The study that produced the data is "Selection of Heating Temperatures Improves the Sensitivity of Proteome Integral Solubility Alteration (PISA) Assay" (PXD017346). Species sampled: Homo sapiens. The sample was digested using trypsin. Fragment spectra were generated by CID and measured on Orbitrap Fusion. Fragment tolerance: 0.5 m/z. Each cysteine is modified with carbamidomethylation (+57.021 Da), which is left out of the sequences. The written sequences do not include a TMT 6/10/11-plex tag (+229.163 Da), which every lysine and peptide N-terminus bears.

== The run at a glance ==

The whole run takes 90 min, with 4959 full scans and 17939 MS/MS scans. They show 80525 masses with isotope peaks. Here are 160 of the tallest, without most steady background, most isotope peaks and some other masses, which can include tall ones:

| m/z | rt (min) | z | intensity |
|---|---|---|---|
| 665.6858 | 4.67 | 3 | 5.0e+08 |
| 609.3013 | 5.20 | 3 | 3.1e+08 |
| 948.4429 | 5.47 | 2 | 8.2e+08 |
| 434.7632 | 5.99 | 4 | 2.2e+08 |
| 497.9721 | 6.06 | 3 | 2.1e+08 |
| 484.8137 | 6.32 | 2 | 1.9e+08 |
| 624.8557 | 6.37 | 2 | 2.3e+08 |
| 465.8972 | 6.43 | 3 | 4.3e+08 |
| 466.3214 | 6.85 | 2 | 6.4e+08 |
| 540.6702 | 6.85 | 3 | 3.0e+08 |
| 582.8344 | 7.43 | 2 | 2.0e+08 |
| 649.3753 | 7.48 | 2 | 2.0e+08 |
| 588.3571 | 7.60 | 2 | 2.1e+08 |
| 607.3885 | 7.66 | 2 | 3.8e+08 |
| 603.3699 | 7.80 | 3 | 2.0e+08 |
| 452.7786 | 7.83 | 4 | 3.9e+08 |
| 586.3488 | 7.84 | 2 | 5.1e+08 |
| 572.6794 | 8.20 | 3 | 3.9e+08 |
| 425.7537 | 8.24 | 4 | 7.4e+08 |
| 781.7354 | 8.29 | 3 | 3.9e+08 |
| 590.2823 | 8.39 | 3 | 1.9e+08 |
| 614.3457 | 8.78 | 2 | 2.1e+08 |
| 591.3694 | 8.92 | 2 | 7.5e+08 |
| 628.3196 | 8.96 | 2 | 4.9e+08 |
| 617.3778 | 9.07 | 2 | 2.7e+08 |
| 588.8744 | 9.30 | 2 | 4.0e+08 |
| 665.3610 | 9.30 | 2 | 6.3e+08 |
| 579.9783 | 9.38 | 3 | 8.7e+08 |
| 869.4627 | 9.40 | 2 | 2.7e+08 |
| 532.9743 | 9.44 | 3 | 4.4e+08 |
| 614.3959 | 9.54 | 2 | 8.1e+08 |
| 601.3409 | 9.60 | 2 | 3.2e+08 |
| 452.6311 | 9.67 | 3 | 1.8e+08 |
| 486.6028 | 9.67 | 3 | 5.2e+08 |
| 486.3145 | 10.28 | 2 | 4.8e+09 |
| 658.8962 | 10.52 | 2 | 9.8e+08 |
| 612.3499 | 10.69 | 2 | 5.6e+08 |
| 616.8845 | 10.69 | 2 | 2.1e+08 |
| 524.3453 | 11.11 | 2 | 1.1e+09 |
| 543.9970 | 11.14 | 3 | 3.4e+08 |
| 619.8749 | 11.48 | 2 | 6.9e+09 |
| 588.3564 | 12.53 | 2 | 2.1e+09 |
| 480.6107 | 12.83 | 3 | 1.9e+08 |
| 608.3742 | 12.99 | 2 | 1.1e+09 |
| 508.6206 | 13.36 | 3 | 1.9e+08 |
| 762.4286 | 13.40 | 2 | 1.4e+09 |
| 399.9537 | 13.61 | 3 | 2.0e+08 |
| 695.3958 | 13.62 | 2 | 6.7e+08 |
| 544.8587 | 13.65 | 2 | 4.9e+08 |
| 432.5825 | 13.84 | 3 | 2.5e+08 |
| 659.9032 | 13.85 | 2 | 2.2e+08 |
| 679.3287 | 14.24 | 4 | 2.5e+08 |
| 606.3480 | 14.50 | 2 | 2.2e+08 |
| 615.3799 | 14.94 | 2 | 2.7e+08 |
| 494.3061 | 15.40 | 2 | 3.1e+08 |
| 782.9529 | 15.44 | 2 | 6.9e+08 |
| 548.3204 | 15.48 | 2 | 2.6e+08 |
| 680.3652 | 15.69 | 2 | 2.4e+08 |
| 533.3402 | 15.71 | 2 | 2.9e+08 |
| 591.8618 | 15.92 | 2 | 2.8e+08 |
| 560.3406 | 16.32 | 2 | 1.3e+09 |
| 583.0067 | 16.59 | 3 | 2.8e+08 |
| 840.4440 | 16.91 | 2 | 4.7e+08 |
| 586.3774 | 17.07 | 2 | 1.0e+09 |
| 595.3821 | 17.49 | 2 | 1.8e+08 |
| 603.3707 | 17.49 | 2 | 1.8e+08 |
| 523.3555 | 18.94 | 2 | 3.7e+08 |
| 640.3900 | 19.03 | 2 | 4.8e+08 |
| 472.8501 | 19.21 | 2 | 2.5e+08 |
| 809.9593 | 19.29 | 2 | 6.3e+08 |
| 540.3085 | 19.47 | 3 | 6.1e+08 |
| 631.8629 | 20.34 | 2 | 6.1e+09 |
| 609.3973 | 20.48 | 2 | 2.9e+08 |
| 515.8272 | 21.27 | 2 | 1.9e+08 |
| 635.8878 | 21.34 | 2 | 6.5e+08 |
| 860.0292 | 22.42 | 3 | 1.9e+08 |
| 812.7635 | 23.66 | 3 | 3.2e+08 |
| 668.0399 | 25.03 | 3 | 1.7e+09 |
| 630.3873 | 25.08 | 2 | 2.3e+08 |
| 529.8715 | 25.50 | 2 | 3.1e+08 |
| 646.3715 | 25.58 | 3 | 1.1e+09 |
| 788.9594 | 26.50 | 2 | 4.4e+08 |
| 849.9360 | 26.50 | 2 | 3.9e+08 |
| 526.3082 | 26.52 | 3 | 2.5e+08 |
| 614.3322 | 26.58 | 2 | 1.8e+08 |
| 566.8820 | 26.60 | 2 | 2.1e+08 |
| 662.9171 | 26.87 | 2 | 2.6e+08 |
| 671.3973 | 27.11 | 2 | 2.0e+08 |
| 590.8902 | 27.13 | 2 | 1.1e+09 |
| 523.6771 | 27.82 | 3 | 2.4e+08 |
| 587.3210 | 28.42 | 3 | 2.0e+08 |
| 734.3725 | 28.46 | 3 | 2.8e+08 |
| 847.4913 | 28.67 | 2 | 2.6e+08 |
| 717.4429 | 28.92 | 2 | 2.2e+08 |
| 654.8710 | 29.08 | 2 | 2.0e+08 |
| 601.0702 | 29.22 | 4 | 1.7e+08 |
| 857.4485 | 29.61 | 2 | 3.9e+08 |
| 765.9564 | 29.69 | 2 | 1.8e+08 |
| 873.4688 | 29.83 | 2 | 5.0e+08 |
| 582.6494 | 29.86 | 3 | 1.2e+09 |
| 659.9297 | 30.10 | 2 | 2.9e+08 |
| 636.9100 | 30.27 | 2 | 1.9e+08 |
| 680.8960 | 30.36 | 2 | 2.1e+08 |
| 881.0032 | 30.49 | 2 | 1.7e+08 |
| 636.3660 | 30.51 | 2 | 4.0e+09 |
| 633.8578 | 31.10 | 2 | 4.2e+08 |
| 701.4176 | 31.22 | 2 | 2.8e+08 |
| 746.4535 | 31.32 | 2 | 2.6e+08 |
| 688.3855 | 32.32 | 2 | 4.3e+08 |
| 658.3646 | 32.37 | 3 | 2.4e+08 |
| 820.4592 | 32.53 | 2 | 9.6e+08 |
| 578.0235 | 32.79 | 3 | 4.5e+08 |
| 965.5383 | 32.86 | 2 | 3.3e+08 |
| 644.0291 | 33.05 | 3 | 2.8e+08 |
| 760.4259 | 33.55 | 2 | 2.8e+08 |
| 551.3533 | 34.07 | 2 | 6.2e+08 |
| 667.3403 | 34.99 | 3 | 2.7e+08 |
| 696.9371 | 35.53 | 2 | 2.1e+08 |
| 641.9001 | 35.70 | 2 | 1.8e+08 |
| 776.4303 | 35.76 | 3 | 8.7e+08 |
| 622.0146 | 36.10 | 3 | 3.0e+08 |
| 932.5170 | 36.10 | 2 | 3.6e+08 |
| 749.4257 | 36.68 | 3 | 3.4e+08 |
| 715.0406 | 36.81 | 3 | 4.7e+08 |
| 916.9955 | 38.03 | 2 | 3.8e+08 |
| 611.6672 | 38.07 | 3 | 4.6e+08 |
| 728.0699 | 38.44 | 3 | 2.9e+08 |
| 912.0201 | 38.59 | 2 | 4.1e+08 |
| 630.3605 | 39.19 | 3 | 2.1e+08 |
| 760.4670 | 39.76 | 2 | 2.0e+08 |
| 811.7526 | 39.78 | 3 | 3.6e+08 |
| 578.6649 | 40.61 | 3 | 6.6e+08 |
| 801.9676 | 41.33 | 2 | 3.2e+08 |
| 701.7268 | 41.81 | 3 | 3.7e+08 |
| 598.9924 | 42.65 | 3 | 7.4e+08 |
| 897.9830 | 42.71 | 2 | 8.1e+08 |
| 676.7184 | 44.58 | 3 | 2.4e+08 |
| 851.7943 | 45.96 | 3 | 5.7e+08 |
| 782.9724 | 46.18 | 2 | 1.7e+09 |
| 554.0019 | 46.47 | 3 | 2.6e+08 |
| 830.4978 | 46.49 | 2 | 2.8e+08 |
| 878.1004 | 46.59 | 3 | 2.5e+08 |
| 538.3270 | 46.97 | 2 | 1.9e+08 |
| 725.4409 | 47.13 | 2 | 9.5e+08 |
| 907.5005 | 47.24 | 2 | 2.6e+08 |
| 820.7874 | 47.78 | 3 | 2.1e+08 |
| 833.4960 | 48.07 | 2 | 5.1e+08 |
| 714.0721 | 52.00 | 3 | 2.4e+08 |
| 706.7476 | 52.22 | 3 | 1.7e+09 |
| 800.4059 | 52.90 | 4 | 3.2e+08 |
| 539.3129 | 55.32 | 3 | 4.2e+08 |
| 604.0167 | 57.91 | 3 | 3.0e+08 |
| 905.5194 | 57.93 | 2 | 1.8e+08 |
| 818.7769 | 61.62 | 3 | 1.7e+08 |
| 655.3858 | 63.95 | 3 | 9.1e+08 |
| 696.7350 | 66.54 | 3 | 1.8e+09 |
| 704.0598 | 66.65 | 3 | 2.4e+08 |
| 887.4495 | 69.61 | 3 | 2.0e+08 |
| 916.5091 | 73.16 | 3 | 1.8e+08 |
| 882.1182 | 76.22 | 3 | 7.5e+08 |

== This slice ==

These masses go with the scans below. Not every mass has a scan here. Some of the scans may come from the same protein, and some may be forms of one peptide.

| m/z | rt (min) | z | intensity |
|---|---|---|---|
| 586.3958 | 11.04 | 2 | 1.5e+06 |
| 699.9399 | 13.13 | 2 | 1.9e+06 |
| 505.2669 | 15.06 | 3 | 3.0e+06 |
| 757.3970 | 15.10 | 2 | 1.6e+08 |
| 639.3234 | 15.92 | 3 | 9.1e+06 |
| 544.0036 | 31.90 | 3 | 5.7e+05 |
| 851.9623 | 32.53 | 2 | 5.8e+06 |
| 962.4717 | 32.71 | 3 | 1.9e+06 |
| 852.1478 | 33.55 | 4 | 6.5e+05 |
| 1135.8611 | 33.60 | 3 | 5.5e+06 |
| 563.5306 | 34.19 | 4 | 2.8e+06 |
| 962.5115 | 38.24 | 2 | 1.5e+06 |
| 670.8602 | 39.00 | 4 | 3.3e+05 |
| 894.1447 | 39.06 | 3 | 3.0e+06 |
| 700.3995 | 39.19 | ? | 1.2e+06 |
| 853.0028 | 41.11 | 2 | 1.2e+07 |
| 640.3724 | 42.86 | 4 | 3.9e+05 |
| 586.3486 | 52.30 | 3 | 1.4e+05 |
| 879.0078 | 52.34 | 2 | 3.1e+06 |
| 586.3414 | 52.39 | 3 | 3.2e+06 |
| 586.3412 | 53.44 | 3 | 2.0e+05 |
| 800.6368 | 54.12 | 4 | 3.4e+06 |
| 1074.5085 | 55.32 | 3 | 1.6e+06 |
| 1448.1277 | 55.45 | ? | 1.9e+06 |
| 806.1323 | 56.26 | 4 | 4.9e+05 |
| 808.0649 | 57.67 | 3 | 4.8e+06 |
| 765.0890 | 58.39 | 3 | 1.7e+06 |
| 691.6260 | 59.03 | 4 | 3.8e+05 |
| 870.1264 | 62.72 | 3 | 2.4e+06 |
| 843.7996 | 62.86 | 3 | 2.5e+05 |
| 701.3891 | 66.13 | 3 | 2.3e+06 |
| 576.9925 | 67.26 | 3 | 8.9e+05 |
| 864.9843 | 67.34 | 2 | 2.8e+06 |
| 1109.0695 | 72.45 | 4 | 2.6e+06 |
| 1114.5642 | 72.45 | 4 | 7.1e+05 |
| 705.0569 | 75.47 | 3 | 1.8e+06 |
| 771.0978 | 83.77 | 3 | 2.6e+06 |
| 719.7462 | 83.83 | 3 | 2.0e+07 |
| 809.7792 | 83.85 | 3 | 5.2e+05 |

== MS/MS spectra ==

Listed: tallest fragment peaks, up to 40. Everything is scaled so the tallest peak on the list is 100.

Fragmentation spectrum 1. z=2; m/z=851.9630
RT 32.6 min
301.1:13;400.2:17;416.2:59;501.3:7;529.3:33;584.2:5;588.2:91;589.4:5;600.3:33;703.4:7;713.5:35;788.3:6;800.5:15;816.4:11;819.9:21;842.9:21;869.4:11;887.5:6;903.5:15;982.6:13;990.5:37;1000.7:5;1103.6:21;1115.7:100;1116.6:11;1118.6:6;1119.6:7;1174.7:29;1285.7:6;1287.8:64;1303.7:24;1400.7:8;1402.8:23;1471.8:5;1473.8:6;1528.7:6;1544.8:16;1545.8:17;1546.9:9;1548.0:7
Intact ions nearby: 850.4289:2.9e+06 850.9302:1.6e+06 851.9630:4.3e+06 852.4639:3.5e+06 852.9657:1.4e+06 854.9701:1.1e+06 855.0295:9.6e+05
Proposed peptide: AVEALSSLDGDLAGR - 99%
Interpreted peaks: b9 at 1115.7; y6 at 588.2; b11 at 1287.8; y4 at 416.2; y10 at 990.5; b5 at 713.5; b3 at 529.3; b4 at 600.3; y12 at 1174.7; y13 at 1303.7; y14 at 1402.8; y11 at 1103.6; precursor-H2O^2 at 842.9; b2 at 400.2; b6 at 800.5; y9 at 903.5; b8-H2O at 982.6; b1 at 301.1; b9 iso1 at 1116.6; y8 at 816.4; b7-H2O at 869.4; b12 at 1400.7; y7 at 703.4; a3 at 501.3; b14 at 1528.7; b7 at 887.5; y13-H2O at 1285.7; y6 iso1 at 589.4; b13 at 1471.8; b8 at 1000.7

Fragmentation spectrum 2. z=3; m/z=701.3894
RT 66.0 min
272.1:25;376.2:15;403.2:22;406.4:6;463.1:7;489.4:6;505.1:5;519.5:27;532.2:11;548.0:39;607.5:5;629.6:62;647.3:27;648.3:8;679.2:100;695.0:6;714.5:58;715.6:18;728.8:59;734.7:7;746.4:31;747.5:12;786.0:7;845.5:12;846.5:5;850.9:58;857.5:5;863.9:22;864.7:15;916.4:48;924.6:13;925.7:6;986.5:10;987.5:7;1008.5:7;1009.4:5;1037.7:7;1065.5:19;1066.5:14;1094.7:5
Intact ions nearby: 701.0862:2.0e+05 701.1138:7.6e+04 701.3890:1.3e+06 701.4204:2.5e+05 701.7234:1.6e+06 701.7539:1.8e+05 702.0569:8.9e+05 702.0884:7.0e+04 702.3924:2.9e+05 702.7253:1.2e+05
Proposed peptide: AQATIPLLGYVVDEMPR - 99%
Interpreted peaks: b11^2 at 679.2; b10^2 at 629.6; b12^2 at 728.8; b14^2 at 850.9; b5 at 714.5; b15^2 at 916.4; b9^2 at 548.0; y6 at 746.4; b8^2 at 519.5; y5 at 647.3; y2 at 272.1; y3 at 403.2; y9 at 1065.5; b5 iso1 at 715.6; y9 iso1 at 1066.5; b7 at 924.6; y6 iso1 at 747.5; y7 at 845.5; y4 at 532.2; y5 iso1 at 648.3; b13^2 at 786.0; b8 at 1037.7; y8 at 1008.5; b7 iso1 at 925.7; b6^2 at 406.4; y12^2 at 695.0; y7 iso1 at 846.5; b9 at 1094.7; y8 iso1 at 1009.4

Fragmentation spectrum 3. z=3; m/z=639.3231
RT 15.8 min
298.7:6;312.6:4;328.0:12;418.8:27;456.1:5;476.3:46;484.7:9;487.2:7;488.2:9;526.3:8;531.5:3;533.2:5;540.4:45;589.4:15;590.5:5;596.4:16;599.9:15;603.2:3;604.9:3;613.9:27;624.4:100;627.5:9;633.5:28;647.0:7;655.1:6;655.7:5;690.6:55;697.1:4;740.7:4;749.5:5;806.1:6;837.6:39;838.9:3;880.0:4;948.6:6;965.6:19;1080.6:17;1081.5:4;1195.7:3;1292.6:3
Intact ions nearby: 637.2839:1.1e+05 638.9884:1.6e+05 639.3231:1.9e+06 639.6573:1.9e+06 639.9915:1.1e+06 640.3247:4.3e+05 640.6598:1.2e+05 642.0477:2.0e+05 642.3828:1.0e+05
Proposed peptide: PCHPDDQFTTSILR - 99%
Interpreted peaks: b3 at 624.4; y6 at 690.6; b6^2 at 476.3; b7^2 at 540.4; y7 at 837.6; precursor-H2O^3 at 633.5; b8^2 at 613.9; b5^2 at 418.8; y8 at 965.6; y9 at 1080.6; a3 at 596.4; y5 at 589.4; y4 at 488.2; b2 at 487.2; y11^2 at 647.0; y8-NH3 at 948.6; b12-H2O^2 at 806.1; b11-H2O^2 at 749.5; y5 iso1 at 590.5; b3^2 at 312.6; y9 iso1 at 1081.5; b7-H2O^2 at 531.5; b8-H2O^2 at 604.9; y10 at 1195.7; y11 at 1292.6

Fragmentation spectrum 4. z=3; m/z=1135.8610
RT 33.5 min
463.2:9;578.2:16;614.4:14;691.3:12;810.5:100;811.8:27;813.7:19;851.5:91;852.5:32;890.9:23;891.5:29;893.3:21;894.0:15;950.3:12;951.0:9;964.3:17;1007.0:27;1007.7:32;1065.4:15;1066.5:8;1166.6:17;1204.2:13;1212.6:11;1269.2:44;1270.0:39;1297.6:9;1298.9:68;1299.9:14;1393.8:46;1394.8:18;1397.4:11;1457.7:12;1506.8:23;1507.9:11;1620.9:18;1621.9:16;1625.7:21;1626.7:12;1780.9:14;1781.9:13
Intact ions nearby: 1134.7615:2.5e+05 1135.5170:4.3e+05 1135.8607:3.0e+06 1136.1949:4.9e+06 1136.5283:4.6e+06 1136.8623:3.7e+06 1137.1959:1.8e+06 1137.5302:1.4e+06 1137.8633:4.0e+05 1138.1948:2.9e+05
Proposed peptide: QQQPVPNSDAVLNCPACMTTLCLDCQR - 99%
Interpreted peaks: b5 at 810.5; y6 at 851.5; y22^2 at 1298.9; b11 at 1393.8; b21-H2O^2 at 1269.2; y6 iso1 at 852.5; y16^2 at 1007.0; b14^2 at 890.9; b12 at 1506.8; y14^2 at 893.3; y13 at 1625.7; y13^2 at 813.7; b11 iso1 at 1394.8; b13 at 1620.9; y9 at 1166.6; y7 at 964.3; b13 iso1 at 1621.9; y4 at 578.2; y8 at 1065.4; b14 at 1780.9; b3 at 614.4; b14 iso1 at 1781.9; y15^2 at 950.3; y11 at 1457.7; y5 at 691.3; y13 iso1 at 1626.7; b20-H2O^2 at 1212.6; b12 iso1 at 1507.9; y3 at 463.2; y10 at 1297.6; y8 iso1 at 1066.5

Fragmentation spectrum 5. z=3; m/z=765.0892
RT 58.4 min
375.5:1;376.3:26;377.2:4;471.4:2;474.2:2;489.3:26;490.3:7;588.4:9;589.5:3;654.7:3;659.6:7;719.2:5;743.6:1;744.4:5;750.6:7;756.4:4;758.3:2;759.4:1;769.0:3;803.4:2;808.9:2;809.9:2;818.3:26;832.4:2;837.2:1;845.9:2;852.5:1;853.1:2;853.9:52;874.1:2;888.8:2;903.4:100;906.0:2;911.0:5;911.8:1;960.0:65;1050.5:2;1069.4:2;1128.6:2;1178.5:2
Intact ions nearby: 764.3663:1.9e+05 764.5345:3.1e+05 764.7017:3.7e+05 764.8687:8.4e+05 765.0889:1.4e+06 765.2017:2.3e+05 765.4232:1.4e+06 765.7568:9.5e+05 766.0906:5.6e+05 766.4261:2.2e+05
Proposed peptide: CVDEVAFQEEVVAVLK - 99%
Interpreted peaks: b15^2 at 960.0; y2 at 489.3; b12^2 at 818.3; y1 at 376.3; y3 at 588.4; y2 iso1 at 490.3; y4 at 659.6; y1 iso1 at 377.2; y3 iso1 at 589.5; b7 at 1050.5; b5 at 832.4; b8 at 1178.5

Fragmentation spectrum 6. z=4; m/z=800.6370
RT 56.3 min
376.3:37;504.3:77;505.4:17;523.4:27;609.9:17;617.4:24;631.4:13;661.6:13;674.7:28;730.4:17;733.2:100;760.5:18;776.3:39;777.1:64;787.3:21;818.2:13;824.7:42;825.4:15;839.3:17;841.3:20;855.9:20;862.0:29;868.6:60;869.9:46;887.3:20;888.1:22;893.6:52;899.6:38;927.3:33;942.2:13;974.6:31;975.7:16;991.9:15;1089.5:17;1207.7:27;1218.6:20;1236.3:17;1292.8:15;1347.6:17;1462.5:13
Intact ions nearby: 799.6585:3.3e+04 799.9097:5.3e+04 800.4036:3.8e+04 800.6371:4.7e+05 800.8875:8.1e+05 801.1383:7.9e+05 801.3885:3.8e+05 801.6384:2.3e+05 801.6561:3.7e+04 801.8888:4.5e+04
Proposed peptide: LEEEDEDEEDGESGCTFLVGLIQK - 99%
Interpreted peaks: y11^2 at 733.2; y2 at 504.3; b13^2 or y6-H2O at 868.6; b12^2 at 824.7; y12^2 at 776.3; y1 at 376.3; y15^2 at 927.3; b6 at 974.6; y3 at 617.4; b14-H2O^2 at 888.1; y5 at 787.3; y13^2 at 841.3; b8 at 1218.6; b11^2 at 760.5; y2 iso1 at 505.4; b8^2 at 609.9; b9 at 1347.6; b4 or y4 at 730.4; b7 at 1089.5; b6 iso1 at 975.7; y16^2 at 991.9; b10 at 1462.5

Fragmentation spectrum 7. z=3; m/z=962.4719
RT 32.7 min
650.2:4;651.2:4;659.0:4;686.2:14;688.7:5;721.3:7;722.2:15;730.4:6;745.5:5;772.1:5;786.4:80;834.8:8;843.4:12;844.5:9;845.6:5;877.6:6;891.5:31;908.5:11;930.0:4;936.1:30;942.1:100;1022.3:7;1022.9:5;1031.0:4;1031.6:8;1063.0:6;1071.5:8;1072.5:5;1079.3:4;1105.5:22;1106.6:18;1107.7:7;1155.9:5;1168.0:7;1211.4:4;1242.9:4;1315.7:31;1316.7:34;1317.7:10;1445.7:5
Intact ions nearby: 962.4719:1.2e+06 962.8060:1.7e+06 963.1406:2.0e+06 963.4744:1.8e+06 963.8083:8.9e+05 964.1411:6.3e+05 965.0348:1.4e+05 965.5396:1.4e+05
Proposed peptide: EAYHLPMPMAAEPLPSSSVSGEEAR - 90%
Interpreted peaks: y13 at 1315.7; y11 at 1105.5; y11 iso1 at 1106.6; b10^2 at 686.2; b5 or y24^3 at 843.4; b13^2 at 834.8; b7 at 1071.5; y20^2 at 1022.3; b7 iso1 at 1072.5

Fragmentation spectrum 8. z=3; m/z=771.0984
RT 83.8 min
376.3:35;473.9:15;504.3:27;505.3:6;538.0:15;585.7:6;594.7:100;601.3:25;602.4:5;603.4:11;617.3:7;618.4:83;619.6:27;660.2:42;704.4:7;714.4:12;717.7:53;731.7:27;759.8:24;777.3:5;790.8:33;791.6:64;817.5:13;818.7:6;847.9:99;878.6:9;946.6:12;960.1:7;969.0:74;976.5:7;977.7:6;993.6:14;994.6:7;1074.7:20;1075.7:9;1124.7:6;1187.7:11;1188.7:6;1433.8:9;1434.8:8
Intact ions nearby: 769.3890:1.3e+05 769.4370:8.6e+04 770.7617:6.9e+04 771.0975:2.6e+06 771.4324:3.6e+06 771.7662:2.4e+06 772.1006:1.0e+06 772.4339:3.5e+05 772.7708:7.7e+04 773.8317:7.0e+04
Proposed peptide: PYLTLEQLMDFINQK - 99%
Interpreted peaks: b8^2 at 594.7; b12^2 at 847.9; y3 at 618.4; b10^2 at 717.7; b9^2 at 660.2; y1 at 376.3; b11^2 at 790.8; y2 at 504.3; y3-NH3 at 601.3; b7 at 1074.7; b7^2 at 538.0; b6^2 at 473.9; y6 at 993.6; b5 at 817.5; y4-NH3 at 714.4; b6 at 946.6; b3 at 603.4; b8 at 1187.7; b7 iso1 at 1075.7; b10 at 1433.8; y5 at 878.6; b10 iso1 at 1434.8; y6 iso1 at 994.6; b4 at 704.4; y6-NH3 at 976.5; b8 iso1 at 1188.7; y7 at 1124.7; y2 iso1 at 505.3; b5 iso1 at 818.7; y3-NH3 iso1 at 602.4

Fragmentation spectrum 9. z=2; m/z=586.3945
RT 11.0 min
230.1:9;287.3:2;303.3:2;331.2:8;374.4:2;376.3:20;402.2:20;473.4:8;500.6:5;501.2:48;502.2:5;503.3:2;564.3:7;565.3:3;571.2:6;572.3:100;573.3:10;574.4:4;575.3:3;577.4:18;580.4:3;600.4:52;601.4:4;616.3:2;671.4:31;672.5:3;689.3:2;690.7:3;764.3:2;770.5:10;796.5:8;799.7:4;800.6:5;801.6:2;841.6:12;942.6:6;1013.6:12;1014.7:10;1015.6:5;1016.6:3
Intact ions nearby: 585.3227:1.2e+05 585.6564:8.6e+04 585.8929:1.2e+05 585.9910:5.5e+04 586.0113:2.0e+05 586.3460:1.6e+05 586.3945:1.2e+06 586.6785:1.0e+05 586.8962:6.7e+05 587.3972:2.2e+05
Proposed peptide: TVAVPVK - 70% or TAVVPVK - 20%
The order of two neighbouring residues is in doubt.
Interpreted peaks for the leading candidate: y3 at 572.3; b4 at 600.4; b3 at 501.2; y4 at 671.4; a2 at 402.2; y1 at 376.3; precursor-H2O^2 at 577.4; y6 at 841.6; y3 iso1 at 573.3; a3 at 473.4; b1 at 331.2; b6 at 796.5; b3 iso1 at 502.2; b4 iso1 at 601.4; y4 iso1 at 672.5; a1 at 303.3

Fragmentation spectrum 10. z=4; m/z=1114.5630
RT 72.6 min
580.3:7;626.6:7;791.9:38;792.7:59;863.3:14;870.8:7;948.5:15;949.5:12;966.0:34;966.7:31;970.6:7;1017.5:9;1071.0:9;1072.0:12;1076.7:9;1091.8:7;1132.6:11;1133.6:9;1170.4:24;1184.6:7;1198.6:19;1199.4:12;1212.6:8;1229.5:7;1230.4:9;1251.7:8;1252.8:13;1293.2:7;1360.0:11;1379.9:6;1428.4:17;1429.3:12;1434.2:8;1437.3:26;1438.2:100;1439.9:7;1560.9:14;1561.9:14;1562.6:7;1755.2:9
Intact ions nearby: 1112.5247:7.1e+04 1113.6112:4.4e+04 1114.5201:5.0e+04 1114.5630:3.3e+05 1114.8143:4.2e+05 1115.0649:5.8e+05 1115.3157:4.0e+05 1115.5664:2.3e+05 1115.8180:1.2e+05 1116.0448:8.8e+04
Proposed peptide: unassigned

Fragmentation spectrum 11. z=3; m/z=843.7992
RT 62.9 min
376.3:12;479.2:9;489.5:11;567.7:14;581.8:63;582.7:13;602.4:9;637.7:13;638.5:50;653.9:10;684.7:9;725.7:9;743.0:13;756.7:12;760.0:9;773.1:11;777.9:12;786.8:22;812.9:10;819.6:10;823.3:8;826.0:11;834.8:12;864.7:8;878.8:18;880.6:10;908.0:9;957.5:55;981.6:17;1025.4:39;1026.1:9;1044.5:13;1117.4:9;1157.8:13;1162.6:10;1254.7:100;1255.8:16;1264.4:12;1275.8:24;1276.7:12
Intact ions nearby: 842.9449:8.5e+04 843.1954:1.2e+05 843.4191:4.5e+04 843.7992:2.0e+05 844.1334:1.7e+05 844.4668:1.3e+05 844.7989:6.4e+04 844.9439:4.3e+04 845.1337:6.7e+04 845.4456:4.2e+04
Proposed peptide: PQMYEFHLPLSPEELLK - 99%
Interpreted peaks: y9 at 1254.7; b7^2 at 581.8; y6 at 957.5; b8^2 at 638.5; b6 at 1025.4; b8 at 1275.8; b11^2 at 786.8; y9 iso1 at 1255.8; y7 at 1044.5; y8 at 1157.8; b8 iso1 at 1276.7; b11-H2O^2 at 777.9; y1 at 376.3; y2 at 489.5; b7 at 1162.6; y3 at 602.4; y10^2 at 684.7

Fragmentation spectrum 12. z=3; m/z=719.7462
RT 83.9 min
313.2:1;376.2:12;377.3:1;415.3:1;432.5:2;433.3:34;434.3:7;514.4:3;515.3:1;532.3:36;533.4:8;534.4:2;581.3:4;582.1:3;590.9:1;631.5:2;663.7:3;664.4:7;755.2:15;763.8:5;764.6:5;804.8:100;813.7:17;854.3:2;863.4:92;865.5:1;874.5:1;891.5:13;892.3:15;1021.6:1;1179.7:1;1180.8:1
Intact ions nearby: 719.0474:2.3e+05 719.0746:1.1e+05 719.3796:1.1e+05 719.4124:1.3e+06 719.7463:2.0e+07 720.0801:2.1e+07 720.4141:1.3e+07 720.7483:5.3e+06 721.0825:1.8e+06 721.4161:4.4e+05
Proposed peptide: LSDESIFSAFLSVVGK - 90%
Interpreted peaks: b13-H2O^2 at 804.8; b14^2 at 863.4; y3 at 532.3; y2 at 433.3; b13^2 at 813.7; b12-H2O^2 at 755.2; b15^2 at 891.5; y1 at 376.2; y3 iso1 at 533.4; y2 iso1 at 434.3; b12^2 at 763.8; b9-H2O^2 at 581.3; b10^2 at 663.7; y3-H2O at 514.4; y4 at 631.5; y1 iso1 at 377.3; b6 at 874.5; y3-H2O iso1 at 515.3

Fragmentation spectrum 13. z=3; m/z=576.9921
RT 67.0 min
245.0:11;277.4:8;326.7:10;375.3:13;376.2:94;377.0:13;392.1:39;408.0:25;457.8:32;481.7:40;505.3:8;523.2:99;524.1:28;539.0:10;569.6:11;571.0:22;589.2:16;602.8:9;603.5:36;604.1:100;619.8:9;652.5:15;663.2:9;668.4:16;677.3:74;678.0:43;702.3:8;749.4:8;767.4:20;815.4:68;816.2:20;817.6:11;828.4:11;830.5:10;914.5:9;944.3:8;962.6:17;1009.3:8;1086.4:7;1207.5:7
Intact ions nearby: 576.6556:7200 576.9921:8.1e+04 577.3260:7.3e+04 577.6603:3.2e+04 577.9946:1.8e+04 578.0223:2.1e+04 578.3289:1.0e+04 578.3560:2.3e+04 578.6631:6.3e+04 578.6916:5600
Proposed peptide: DPFLLFDEFK - 99%
Interpreted peaks: b8^2 at 604.1; y2 at 523.2; y1 at 376.2; b9^2 at 677.3; b5 at 815.4; b6^2 at 481.7; y5^2 at 457.8; y2 iso1 at 524.1; y4 at 767.4; b6 at 962.6; b9-H2O^2 at 668.4; b3 at 589.2; y3 at 652.5; y3^2 at 326.7; y5 at 914.5; b4 at 702.3; y2-H2O or y6-H2O^2 at 505.3; y4-H2O at 749.4; y6-H2O at 1009.3; b6-H2O at 944.3

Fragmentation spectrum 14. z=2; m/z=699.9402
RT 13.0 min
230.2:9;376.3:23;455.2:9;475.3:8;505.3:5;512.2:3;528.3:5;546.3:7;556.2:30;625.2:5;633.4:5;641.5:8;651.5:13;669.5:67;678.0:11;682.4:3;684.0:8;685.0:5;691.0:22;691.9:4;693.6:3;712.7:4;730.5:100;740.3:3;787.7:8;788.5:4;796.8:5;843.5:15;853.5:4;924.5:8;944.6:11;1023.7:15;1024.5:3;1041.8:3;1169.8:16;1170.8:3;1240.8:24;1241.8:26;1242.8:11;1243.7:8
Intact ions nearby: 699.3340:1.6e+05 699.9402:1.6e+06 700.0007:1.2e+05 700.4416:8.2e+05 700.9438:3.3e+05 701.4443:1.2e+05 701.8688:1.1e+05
Proposed peptide: PQTLPSAVK - 99%
Interpreted peaks: y5 at 730.5; b4 at 669.5; b3 at 556.2; y1 at 376.3; precursor-H2O^2 at 691.0; b8 at 1023.7; y6 at 843.5; b4-H2O at 651.5; y7 at 944.6; b2 at 455.2; b7 at 924.5; a4 at 641.5; y2 at 475.3; y3 at 546.3; y4 at 633.4; b6 at 853.5

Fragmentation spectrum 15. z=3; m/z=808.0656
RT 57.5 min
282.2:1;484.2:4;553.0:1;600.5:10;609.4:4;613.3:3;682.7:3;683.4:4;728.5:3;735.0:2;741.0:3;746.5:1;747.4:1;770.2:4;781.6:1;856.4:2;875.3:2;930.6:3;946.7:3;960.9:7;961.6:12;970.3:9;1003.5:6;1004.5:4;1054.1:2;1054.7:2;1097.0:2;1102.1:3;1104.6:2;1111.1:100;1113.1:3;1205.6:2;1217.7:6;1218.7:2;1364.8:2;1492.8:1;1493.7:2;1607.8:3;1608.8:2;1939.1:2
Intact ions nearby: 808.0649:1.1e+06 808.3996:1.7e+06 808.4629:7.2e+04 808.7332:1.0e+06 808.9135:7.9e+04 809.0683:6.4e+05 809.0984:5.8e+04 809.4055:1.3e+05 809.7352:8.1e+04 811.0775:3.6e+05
Proposed peptide: NECLEAGTLFQDPSFPAIPS - 90%
Interpreted peaks: b9-H2O^2 at 600.5; b15^2 at 970.3; b15-H2O^2 at 960.9; b7 at 1003.5; b9 at 1217.7; b9^2 at 609.4; y5 at 484.2; b7 iso1 at 1004.5; b4-H2O at 728.5; y6-H2O at 613.3; b12 at 1607.8; b6 at 946.7; y9 at 930.6; b9 iso1 at 1218.7; b5 at 875.3; b8 at 1104.6; y11 at 1205.6; b12 iso1 at 1608.8; b10 at 1364.8; b11 iso1 at 1493.7; b11 at 1492.8; b4 at 746.5

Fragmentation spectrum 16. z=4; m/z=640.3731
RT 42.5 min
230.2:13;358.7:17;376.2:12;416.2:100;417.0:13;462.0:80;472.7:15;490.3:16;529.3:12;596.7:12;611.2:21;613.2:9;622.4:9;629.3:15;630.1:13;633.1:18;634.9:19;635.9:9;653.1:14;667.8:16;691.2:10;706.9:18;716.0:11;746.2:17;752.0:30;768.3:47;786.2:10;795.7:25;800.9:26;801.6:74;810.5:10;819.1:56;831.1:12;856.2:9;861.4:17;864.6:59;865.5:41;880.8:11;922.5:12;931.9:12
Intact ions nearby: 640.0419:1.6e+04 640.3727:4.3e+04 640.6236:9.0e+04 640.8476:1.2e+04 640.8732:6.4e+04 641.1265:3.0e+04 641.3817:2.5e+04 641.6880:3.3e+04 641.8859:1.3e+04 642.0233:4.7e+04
Proposed peptide: no confident match

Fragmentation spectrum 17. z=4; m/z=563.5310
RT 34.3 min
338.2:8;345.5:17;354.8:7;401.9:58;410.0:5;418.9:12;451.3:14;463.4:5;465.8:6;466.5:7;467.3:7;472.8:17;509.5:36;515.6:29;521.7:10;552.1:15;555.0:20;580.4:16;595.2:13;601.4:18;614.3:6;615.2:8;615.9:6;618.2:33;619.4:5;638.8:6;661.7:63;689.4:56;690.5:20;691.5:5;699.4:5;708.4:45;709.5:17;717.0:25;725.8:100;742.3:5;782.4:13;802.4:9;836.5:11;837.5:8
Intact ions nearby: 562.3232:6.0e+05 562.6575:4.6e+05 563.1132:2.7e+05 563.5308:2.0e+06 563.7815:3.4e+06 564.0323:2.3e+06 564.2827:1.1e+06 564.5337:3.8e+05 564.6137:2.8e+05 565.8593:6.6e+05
Proposed peptide: EGMAALQSDPWQQELYR - 99%
Interpreted peaks: y11^2 at 725.8; y10^2 at 661.7; b6^2 at 401.9; b5 at 689.4; y5 at 708.4; b8^2 at 509.5; y9^2 or b4 at 618.2; b5 iso1 at 690.5; y5 iso1 at 709.5; y4 at 580.4; y3 at 451.3; y12^2 at 782.4; y6^2 at 418.9; y6 at 836.5; b6 at 802.4; y2 at 338.2; b10^2 at 615.2; y6 iso1 at 837.5; y5^2 at 354.8; b11-H2O^2 at 699.4

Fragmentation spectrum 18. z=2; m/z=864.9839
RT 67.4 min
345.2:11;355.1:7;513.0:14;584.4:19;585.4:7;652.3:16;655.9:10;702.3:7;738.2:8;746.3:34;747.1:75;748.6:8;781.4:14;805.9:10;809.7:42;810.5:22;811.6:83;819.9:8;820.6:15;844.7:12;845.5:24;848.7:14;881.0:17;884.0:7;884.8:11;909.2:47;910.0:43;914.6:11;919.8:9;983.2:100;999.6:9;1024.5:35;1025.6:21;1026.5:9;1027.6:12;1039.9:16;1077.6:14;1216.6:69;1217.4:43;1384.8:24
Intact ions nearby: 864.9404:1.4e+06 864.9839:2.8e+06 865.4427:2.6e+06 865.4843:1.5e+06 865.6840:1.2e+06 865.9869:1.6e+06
Proposed peptide: DPFLLFDEFK - 35% or other - 65%
Interpreted peaks: y9 at 1384.8; y3 at 652.3; b7 at 1077.6; y6 at 1027.6; b1 at 345.2; y5 at 914.6; b4 at 702.3

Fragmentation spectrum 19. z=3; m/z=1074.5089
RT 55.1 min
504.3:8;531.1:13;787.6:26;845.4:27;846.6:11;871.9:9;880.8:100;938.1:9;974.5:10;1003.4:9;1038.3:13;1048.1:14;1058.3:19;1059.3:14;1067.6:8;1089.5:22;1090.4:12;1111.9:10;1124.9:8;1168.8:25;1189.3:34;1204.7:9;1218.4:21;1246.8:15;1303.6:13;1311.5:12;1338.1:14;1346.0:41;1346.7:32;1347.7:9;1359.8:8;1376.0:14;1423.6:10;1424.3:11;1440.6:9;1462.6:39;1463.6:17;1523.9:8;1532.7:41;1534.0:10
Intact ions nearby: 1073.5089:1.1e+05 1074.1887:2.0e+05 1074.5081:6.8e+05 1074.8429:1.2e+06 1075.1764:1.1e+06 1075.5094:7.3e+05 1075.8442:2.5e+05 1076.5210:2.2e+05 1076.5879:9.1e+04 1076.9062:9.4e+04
Against scan 6, the neutral mass is about 21.99 Da heavier. Recurring here: that scan's b6, b7, b10, y2 and y5. Moved by the same mass, divided by the ion's charge: scan 6's y15^2 to 938.1.
Proposed peptide: LEEEDEDEEDGESGCTFLVGLIQK plus a sodium ion in place of a proton (+21.982 Da), site not determined - 90%
Interpreted peaks: y14^2 at 880.8; b10 at 1462.6; y19^2 at 1189.3; b5 at 845.4; y5 at 787.6; b18^2 at 1168.8; b7 at 1089.5; b8 or b19^2 at 1218.4; y17-H2O^2 at 1058.3; b10 iso1 at 1463.6; y20^2 or b20^2 at 1246.8; y22^2 at 1376.0; b16^2 at 1038.3; b7 iso1 at 1090.4; y21^2 at 1311.5; b23^2 at 1423.6; b17^2 at 1111.9; b6 at 974.5; y23^2 at 1440.6; y15^2 at 938.1; b22^2 at 1359.8; y2 at 504.3; y18^2 at 1124.9

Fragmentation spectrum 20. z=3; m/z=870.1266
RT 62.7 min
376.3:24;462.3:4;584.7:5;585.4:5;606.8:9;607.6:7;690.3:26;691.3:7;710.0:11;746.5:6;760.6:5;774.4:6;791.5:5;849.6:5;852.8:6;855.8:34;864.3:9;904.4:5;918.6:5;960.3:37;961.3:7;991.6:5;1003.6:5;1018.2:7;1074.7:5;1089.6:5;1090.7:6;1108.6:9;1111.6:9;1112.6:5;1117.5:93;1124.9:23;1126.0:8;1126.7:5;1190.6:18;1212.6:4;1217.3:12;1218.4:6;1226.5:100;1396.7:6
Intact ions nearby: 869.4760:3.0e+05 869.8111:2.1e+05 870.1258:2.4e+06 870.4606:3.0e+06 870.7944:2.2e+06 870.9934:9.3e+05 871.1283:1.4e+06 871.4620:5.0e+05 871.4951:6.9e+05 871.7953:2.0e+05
Proposed peptide: unassigned

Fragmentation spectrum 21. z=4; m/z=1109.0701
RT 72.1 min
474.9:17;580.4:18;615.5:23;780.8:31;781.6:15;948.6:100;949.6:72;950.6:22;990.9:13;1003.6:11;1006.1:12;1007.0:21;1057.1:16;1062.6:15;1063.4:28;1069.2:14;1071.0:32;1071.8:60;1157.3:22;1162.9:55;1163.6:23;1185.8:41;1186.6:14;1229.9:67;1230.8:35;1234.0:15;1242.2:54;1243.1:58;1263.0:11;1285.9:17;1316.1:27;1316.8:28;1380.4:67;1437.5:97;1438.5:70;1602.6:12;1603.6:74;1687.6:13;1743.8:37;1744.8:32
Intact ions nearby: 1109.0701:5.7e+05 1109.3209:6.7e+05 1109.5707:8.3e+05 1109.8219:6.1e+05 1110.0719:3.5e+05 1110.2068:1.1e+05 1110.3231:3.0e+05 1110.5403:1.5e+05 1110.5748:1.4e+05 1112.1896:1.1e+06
Proposed peptide: YLNQDYEALRNECLEAGTLFQDPSFPAIPSALGFK - 90%
Interpreted peaks: y7 at 948.6; b22^2 at 1437.5; y7 iso1 at 949.6; y10 at 1229.9; b19^2 at 1242.2; b18^2 at 1185.8; b28^2 at 1743.8; y10 iso1 at 1230.8; b15^2 at 1071.0; b20^2 at 1316.1; y10^2 at 615.5; b14^2 at 1007.0; y3 at 580.4; y7^2 at 474.9; b25^2 at 1602.6

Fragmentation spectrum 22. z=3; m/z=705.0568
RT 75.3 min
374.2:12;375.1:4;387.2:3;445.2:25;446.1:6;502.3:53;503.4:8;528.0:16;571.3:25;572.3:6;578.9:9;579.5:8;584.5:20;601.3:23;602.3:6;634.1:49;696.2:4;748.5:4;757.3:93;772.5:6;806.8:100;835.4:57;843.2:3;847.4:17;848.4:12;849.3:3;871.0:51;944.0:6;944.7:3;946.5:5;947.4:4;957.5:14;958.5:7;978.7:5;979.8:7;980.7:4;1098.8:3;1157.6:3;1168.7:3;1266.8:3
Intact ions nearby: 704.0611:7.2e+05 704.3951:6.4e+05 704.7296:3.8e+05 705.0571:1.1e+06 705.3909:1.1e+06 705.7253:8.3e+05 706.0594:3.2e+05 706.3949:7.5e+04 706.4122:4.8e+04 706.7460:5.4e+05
Proposed peptide: ELVPSSDPIVFVVGAFAH - 90%
Interpreted peaks: b13^2 at 806.8; b12^2 at 757.3; b14^2 at 835.4; y5 at 502.3; b15^2 at 871.0; b10^2 at 634.1; b3 at 571.3; y4 at 445.2; y6 at 601.3; b9^2 at 584.5; y8 at 847.4; b8^2 at 528.0; b7 at 957.5; y3 at 374.2; y11^2 at 578.9; y5 iso1 at 503.4; b17^2 at 979.8; b7 iso1 at 958.5; b3 iso1 at 572.3; y4 iso1 at 446.1; y6 iso1 at 602.3; b16^2 at 944.0; y9 at 946.5; y9 iso1 at 947.4; y3 iso1 at 375.1; b10 at 1266.8

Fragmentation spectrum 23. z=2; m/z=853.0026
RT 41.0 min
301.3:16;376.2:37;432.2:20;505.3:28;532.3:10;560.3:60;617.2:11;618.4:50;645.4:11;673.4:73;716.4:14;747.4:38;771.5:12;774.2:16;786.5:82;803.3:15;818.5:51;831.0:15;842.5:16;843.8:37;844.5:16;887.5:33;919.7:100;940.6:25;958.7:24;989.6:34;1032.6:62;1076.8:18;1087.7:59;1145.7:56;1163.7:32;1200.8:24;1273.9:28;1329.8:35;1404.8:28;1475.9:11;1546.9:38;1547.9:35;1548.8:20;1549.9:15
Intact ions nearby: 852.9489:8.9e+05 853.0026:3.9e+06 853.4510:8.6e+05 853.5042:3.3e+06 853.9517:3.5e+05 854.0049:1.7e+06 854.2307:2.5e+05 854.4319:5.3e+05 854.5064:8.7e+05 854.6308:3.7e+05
Proposed peptide: MAAAAELSLLEK - 90%
Interpreted peaks: b9 at 1087.7; y5 at 818.5; y3 at 618.4; y1 at 376.2; precursor-H2O^2 at 843.8; b11 at 1329.8; b7 at 887.5; y2 at 505.3; y10 at 1273.9; b10 at 1200.8; b2 at 432.2; b6 at 774.2; b5 at 645.4; a5 at 617.2

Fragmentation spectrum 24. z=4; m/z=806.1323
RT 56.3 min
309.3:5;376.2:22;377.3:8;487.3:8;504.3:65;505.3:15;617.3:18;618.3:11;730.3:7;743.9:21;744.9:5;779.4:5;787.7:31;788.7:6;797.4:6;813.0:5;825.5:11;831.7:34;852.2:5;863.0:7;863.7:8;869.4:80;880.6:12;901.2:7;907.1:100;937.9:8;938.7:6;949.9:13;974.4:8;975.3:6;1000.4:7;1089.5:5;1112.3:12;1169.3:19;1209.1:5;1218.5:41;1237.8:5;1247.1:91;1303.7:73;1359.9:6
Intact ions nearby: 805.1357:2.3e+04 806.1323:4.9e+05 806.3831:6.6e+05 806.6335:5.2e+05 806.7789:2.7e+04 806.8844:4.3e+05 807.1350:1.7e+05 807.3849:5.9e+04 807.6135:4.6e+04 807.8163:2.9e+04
Proposed peptide: LEEEDEDEEDGESGCTFLVGLIQK and a sodium ion in place of a proton (+21.982 Da), position not fixed by the fragments - 40% or other - 60%
Interpreted peaks: y2 at 504.3; y5 at 787.7; y1 at 376.2; y3 at 617.3; y2 iso1 at 505.3; b17^2 at 1112.3; y14^2 at 880.6; y2-NH3 at 487.3; b6 at 974.4; y15^2 at 937.9; b4 at 730.3; b6 iso1 at 975.3; y5 iso1 at 788.7; y3^2 at 309.3; b19-H2O^2 at 1209.1; b7 at 1089.5; y13^2 at 852.2

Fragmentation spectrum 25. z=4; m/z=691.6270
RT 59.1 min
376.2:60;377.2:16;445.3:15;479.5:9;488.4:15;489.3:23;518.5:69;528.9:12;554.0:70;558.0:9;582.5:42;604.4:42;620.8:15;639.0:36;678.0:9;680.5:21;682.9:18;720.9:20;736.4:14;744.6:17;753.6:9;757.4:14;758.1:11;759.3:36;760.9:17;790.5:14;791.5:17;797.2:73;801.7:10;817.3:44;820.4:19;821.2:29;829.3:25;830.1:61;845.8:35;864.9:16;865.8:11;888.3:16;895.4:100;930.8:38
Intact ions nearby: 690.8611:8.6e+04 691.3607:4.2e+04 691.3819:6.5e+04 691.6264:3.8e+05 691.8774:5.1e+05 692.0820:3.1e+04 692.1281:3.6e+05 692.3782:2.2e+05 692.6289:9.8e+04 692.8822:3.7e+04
Proposed peptide: AVAGASAMFAGLQDLGVANGEDLK - 90%
Interpreted peaks: b17^2 at 895.4; y1 at 376.2; b15^2 at 817.3; y3 at 604.4; b18^2 at 930.8; b12^2 at 639.0; b16^2 at 845.8; y14^2 at 829.3; y2 at 489.3; y11^2 at 680.5; y12^2 at 744.6; y1 iso1 at 377.2; b8 at 888.3; y15^2 at 864.9; y7^2 at 488.4; b7 at 757.4; y5 at 790.5

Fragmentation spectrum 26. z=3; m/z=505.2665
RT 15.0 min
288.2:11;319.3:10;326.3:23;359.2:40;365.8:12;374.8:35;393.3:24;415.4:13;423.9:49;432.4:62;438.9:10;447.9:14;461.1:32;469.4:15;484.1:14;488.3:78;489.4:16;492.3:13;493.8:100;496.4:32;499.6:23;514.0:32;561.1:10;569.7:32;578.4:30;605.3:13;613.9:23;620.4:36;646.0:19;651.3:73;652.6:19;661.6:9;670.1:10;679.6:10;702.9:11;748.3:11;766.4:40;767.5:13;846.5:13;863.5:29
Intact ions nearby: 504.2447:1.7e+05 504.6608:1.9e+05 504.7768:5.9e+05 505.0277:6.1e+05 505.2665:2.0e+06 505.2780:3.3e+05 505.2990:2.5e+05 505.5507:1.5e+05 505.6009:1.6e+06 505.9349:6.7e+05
Proposed peptide: YLNQDYEALR - 99%
Interpreted peaks: y4 at 488.3; y5 at 651.3; b5^2 at 432.4; y3 at 359.2; y6 at 766.4; b3 at 620.4; b6^2 at 514.0; b7^2 at 578.4; b5 at 863.5; b1 at 393.3; b8^2 at 613.9; y5^2 at 326.3; precursor-H2O^3 at 499.6; y4 iso1 at 489.4; y7^2 at 447.9; y6 iso1 at 767.5; b5-NH3 at 846.5; y2 at 288.2; y7-H2O^2 at 438.9; b9-H2O^2 at 661.6

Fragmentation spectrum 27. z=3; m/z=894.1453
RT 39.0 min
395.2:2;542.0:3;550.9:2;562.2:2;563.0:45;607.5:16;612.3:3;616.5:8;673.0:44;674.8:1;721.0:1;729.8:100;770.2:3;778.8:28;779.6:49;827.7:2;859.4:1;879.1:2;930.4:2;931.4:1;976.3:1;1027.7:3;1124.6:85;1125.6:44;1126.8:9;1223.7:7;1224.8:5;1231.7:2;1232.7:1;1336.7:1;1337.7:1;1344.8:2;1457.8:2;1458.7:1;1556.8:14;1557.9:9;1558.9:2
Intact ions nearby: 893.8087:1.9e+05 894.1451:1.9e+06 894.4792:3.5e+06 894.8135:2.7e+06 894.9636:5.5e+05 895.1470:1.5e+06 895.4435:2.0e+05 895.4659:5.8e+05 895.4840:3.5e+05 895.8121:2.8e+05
Proposed peptide: TDLDQQTSILIVPPAEPGACAVR - 90%
Interpreted peaks: b11^2 at 729.8; y11 at 1124.6; y11^2 at 563.0; b10^2 at 673.0; y11 iso1 at 1125.6; b12^2 at 778.8; b9-H2O^2 at 607.5; b12 at 1556.8; b12 iso1 at 1557.9; b9^2 or y6-NH3 at 616.5; y12 at 1223.7; y12 iso1 at 1224.8; y10 at 1027.7; y12^2 at 612.3; b12-H2O^2 at 770.2; b10 at 1344.8; b9 at 1231.7; b13^2 at 827.7; b11 at 1457.8; y13 at 1336.7; b9 iso1 at 1232.7; b11 iso1 at 1458.7; y13 iso1 at 1337.7

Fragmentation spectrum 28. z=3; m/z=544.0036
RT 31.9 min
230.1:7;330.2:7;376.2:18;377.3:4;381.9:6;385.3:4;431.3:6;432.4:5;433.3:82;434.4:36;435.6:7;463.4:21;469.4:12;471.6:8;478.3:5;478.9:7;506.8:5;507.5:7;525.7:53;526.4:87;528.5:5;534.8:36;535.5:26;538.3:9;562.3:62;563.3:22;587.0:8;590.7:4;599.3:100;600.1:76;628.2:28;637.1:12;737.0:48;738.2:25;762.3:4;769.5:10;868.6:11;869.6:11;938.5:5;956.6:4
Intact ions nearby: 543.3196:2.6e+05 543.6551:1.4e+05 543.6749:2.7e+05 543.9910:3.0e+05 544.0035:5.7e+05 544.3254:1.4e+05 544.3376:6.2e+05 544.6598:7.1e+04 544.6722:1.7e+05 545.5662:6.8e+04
Proposed peptide: LGGNVVVSLEGK - 90%
Interpreted peaks: b10^2 at 599.3; y2 at 433.3; y3 at 562.3; b9^2 at 534.8; b11^2 at 628.2; y3 iso1 at 563.3; y1 at 376.2; b8-H2O^2 at 469.4; b7 at 868.6; b6 at 769.5; precursor-H2O^3 at 538.3; y5^2 at 381.9; y6^2 at 431.3; b8-NH3 at 938.5; b8^2 at 478.3; y1 iso1 at 377.3; b6^2 at 385.3; y5 at 762.3

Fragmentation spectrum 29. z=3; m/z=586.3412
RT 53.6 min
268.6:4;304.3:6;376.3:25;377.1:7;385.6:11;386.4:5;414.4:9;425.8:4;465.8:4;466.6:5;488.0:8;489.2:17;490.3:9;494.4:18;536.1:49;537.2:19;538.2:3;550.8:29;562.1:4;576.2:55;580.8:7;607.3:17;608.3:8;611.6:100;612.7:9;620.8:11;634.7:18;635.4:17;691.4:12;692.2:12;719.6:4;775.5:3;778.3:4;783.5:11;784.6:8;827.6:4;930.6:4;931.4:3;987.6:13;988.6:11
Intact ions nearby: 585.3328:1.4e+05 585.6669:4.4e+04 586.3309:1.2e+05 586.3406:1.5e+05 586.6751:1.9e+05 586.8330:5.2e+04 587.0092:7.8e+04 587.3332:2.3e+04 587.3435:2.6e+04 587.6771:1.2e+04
Proposed peptide: VELLVFGYACK - 99%
Interpreted peaks: b9^2 at 611.6; b8^2 at 576.2; y2 at 536.1; y1 at 376.3; b7^2 at 494.4; y3 at 607.3; b7 at 987.6; b10^2 at 691.4; b5 at 783.5; y4^2 at 385.6; y5^2 at 414.4; y6^2 at 488.0; y3 iso1 at 608.3; y1 iso1 at 377.1; y3^2 at 304.3; y2^2 at 268.6; b6 at 930.6; b6^2 at 465.8; y5 at 827.6

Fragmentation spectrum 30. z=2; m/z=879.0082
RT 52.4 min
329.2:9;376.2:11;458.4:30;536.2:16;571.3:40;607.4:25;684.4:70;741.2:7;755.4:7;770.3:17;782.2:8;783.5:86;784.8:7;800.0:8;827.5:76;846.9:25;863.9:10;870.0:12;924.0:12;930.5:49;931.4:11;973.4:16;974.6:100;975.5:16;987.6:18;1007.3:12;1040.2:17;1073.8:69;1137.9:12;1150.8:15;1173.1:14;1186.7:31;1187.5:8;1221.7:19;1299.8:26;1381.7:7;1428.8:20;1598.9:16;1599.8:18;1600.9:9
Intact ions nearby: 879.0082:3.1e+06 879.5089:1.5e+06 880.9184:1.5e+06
The same neutral mass as scan 29, in a different charge state. Recurring here: that scan's b5, b6, b7, y1, y2, y3 and y5.
Proposed peptide: VELLVFGYACK - 99%
Interpreted peaks: y6 at 974.6; b5 at 783.5; y5 at 827.5; b4 at 684.4; y7 at 1073.8; b6 at 930.5; b3 at 571.3; y8 at 1186.7; b2 at 458.4; y9 at 1299.8; y3 at 607.4; y10 at 1428.8; b9 at 1221.7; b7 at 987.6; y4 at 770.3; y6 iso1 at 975.5; y2 at 536.2; b8 at 1150.8; precursor-H2O^2 at 870.0; y1 at 376.2; b6 iso1 at 931.4; b1 at 329.2; y8 iso1 at 1187.5; a5 at 755.4; b10 at 1381.7

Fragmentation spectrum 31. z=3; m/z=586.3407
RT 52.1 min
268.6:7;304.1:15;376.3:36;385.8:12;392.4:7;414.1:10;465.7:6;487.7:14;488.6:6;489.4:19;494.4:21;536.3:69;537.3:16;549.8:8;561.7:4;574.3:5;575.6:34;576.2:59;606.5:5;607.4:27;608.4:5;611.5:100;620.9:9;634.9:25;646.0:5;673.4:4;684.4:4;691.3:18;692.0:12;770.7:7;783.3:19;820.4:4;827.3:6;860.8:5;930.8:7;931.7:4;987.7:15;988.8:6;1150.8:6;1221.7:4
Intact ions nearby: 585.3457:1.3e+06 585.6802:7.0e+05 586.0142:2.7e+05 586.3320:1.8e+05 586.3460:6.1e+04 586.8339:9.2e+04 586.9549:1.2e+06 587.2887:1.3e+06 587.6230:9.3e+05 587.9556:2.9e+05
Same precursor as scan 29, but 2 min earlier. Shared peaks include scan 29's y1, y2, y2^2, y3, y3^2, y4^2, y5^2 and y6^2.
Proposed peptide: VELLVFGYACK - 99%
Interpreted peaks: b9^2 at 611.5; y2 at 536.3; b8^2 at 576.2; y1 at 376.3; y3 at 607.4; b7^2 at 494.4; b10^2 at 691.3; b7 at 987.7; y3^2 at 304.1; y6^2 at 487.7; y4^2 at 385.8; y5^2 at 414.1; b6 at 930.8; b5^2 at 392.4; y2^2 at 268.6; b7 iso1 at 988.8; b6^2 at 465.7; b8 at 1150.8; y3 iso1 at 608.4; b4 at 684.4; b9 at 1221.7; b6 iso1 at 931.7

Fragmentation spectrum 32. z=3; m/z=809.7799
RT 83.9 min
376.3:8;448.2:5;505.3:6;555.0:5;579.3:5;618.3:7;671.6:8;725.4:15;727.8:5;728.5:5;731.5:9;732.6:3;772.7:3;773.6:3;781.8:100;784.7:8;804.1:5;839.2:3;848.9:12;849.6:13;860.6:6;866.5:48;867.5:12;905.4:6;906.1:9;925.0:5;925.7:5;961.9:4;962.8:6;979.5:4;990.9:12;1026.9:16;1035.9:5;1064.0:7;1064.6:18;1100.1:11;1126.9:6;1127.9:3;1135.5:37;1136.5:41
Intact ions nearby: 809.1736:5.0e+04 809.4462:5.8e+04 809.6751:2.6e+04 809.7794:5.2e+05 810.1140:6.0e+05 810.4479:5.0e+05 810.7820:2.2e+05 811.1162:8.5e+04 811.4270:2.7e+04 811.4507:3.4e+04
Proposed peptide: AFMTADLPNELIELLEK with a sodium ion in place of a proton (+21.982 Da) (unlocalised) - 90%
Interpreted peaks: y11^2 at 781.8; b6 at 866.5; b16^2 at 1026.9; y10^2 at 725.4; b13^2 at 848.9; b6 iso1 at 867.5; y15^2 at 990.9; y4 at 731.5; y1 at 376.3; y3 at 618.3; y2 at 505.3; b14^2 at 905.4; y5 at 860.6; b2 at 448.2; b3 at 579.3; y14^2 at 925.0; b11^2 at 727.8; b7 at 979.5; y4 iso1 at 732.6; y12^2 at 839.2

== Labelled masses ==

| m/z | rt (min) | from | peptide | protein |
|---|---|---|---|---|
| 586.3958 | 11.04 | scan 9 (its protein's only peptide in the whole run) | TVAVPVK (uncertain) | TMEM132D, if the peptide is right (rests on one peptide) |
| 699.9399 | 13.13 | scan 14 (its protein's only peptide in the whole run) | PQTLPSAVK | PPP1R8 (rests on one peptide) |
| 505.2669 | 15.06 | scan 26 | YLNQDYEALR | CAPN2 |
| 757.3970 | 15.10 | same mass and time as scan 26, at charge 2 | YLNQDYEALR | CAPN2 |
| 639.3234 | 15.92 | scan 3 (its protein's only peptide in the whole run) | PCHPDDQFTTSILR | INTS3 (rests on one peptide) |
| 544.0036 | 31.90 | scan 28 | LGGNVVVSLEGK | - |
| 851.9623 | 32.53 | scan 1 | AVEALSSLDGDLAGR | CKB |
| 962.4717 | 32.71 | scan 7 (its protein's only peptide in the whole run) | EAYHLPMPMAAEPLPSSSVSGEEAR | SETD1A (rests on one peptide) |
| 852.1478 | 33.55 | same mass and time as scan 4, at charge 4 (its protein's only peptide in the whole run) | QQQPVPNSDAVLNCPACMTTLCLDCQR | EAPP (rests on one peptide) |
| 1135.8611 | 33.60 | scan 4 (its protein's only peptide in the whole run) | QQQPVPNSDAVLNCPACMTTLCLDCQR | EAPP (rests on one peptide) |
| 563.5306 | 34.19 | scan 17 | EGMAALQSDPWQQELYR | ACADVL |
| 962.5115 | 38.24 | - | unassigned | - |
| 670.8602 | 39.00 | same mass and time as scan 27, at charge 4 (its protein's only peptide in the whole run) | TDLDQQTSILIVPPAEPGACAVR | CHML (rests on one peptide) |
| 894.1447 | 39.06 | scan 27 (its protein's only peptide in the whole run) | TDLDQQTSILIVPPAEPGACAVR | CHML (rests on one peptide) |
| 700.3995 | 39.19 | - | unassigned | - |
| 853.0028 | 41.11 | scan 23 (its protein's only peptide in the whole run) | MAAAAELSLLEK | EEF1E1 (rests on one peptide) |
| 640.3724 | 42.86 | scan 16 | unassigned | - |
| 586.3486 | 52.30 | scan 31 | VELLVFGYACK | SFSWAP |
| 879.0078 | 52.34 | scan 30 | VELLVFGYACK | SFSWAP |
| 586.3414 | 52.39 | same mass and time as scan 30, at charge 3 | VELLVFGYACK | SFSWAP |
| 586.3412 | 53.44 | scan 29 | VELLVFGYACK | SFSWAP |
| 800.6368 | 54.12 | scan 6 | LEEEDEDEEDGESGCTFLVGLIQK | CAPN2 |
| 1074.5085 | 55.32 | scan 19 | LEEEDEDEEDGESGCTFLVGLIQK with a sodium ion in place of a proton (+21.982 Da) (unlocalised) | CAPN2 |
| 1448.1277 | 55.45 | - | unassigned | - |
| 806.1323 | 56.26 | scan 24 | LEEEDEDEEDGESGCTFLVGLIQK + a sodium ion in place of a proton (+21.982 Da) (site open) (only a guess) | CAPN2, if the peptide is right |
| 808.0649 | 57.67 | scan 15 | NECLEAGTLFQDPSFPAIPS | CAPN2 |
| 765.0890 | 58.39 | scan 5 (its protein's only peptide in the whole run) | CVDEVAFQEEVVAVLK | RFC4 (rests on one peptide) |
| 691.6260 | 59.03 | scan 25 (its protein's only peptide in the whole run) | AVAGASAMFAGLQDLGVANGEDLK | NELFB (rests on one peptide) |
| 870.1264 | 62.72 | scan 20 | unassigned | - |
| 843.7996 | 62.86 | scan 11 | PQMYEFHLPLSPEELLK | NCAPD2 |
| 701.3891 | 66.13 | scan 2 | AQATIPLLGYVVDEMPR | FGD4 |
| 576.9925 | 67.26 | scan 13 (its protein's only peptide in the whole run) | DPFLLFDEFK | PIR (rests on one peptide) |
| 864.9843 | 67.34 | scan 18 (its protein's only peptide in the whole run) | DPFLLFDEFK (only a guess) | PIR, if the peptide is right (rests on one peptide) |
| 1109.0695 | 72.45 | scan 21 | YLNQDYEALRNECLEAGTLFQDPSFPAIPSALGFK | CAPN2 |
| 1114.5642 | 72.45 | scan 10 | unassigned | - |
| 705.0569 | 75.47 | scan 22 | ELVPSSDPIVFVVGAFAH | EMG1 |
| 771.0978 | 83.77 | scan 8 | PYLTLEQLMDFINQK | PLCB3 |
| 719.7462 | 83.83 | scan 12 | LSDESIFSAFLSVVGK | NCAPD2 |
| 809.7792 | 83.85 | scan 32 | AFMTADLPNELIELLEK + a sodium ion in place of a proton (+21.982 Da) (site open) | CLTC (or a close relative) |

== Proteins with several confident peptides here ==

- Scans 6, 15, 19, 21 and 26: 4 peptides of Calpain-2 catalytic subunit (CAPN2, P17655). These scans cover residues 27-61 and 391-414 of its 700 residues. Scan 24 may belong here too.
- Scans 11 and 12: 2 peptides of Condensin complex subunit 1 (NCAPD2, Q15021). These scans cover residues 3-19 and 1254-1269 of its 1401 residues.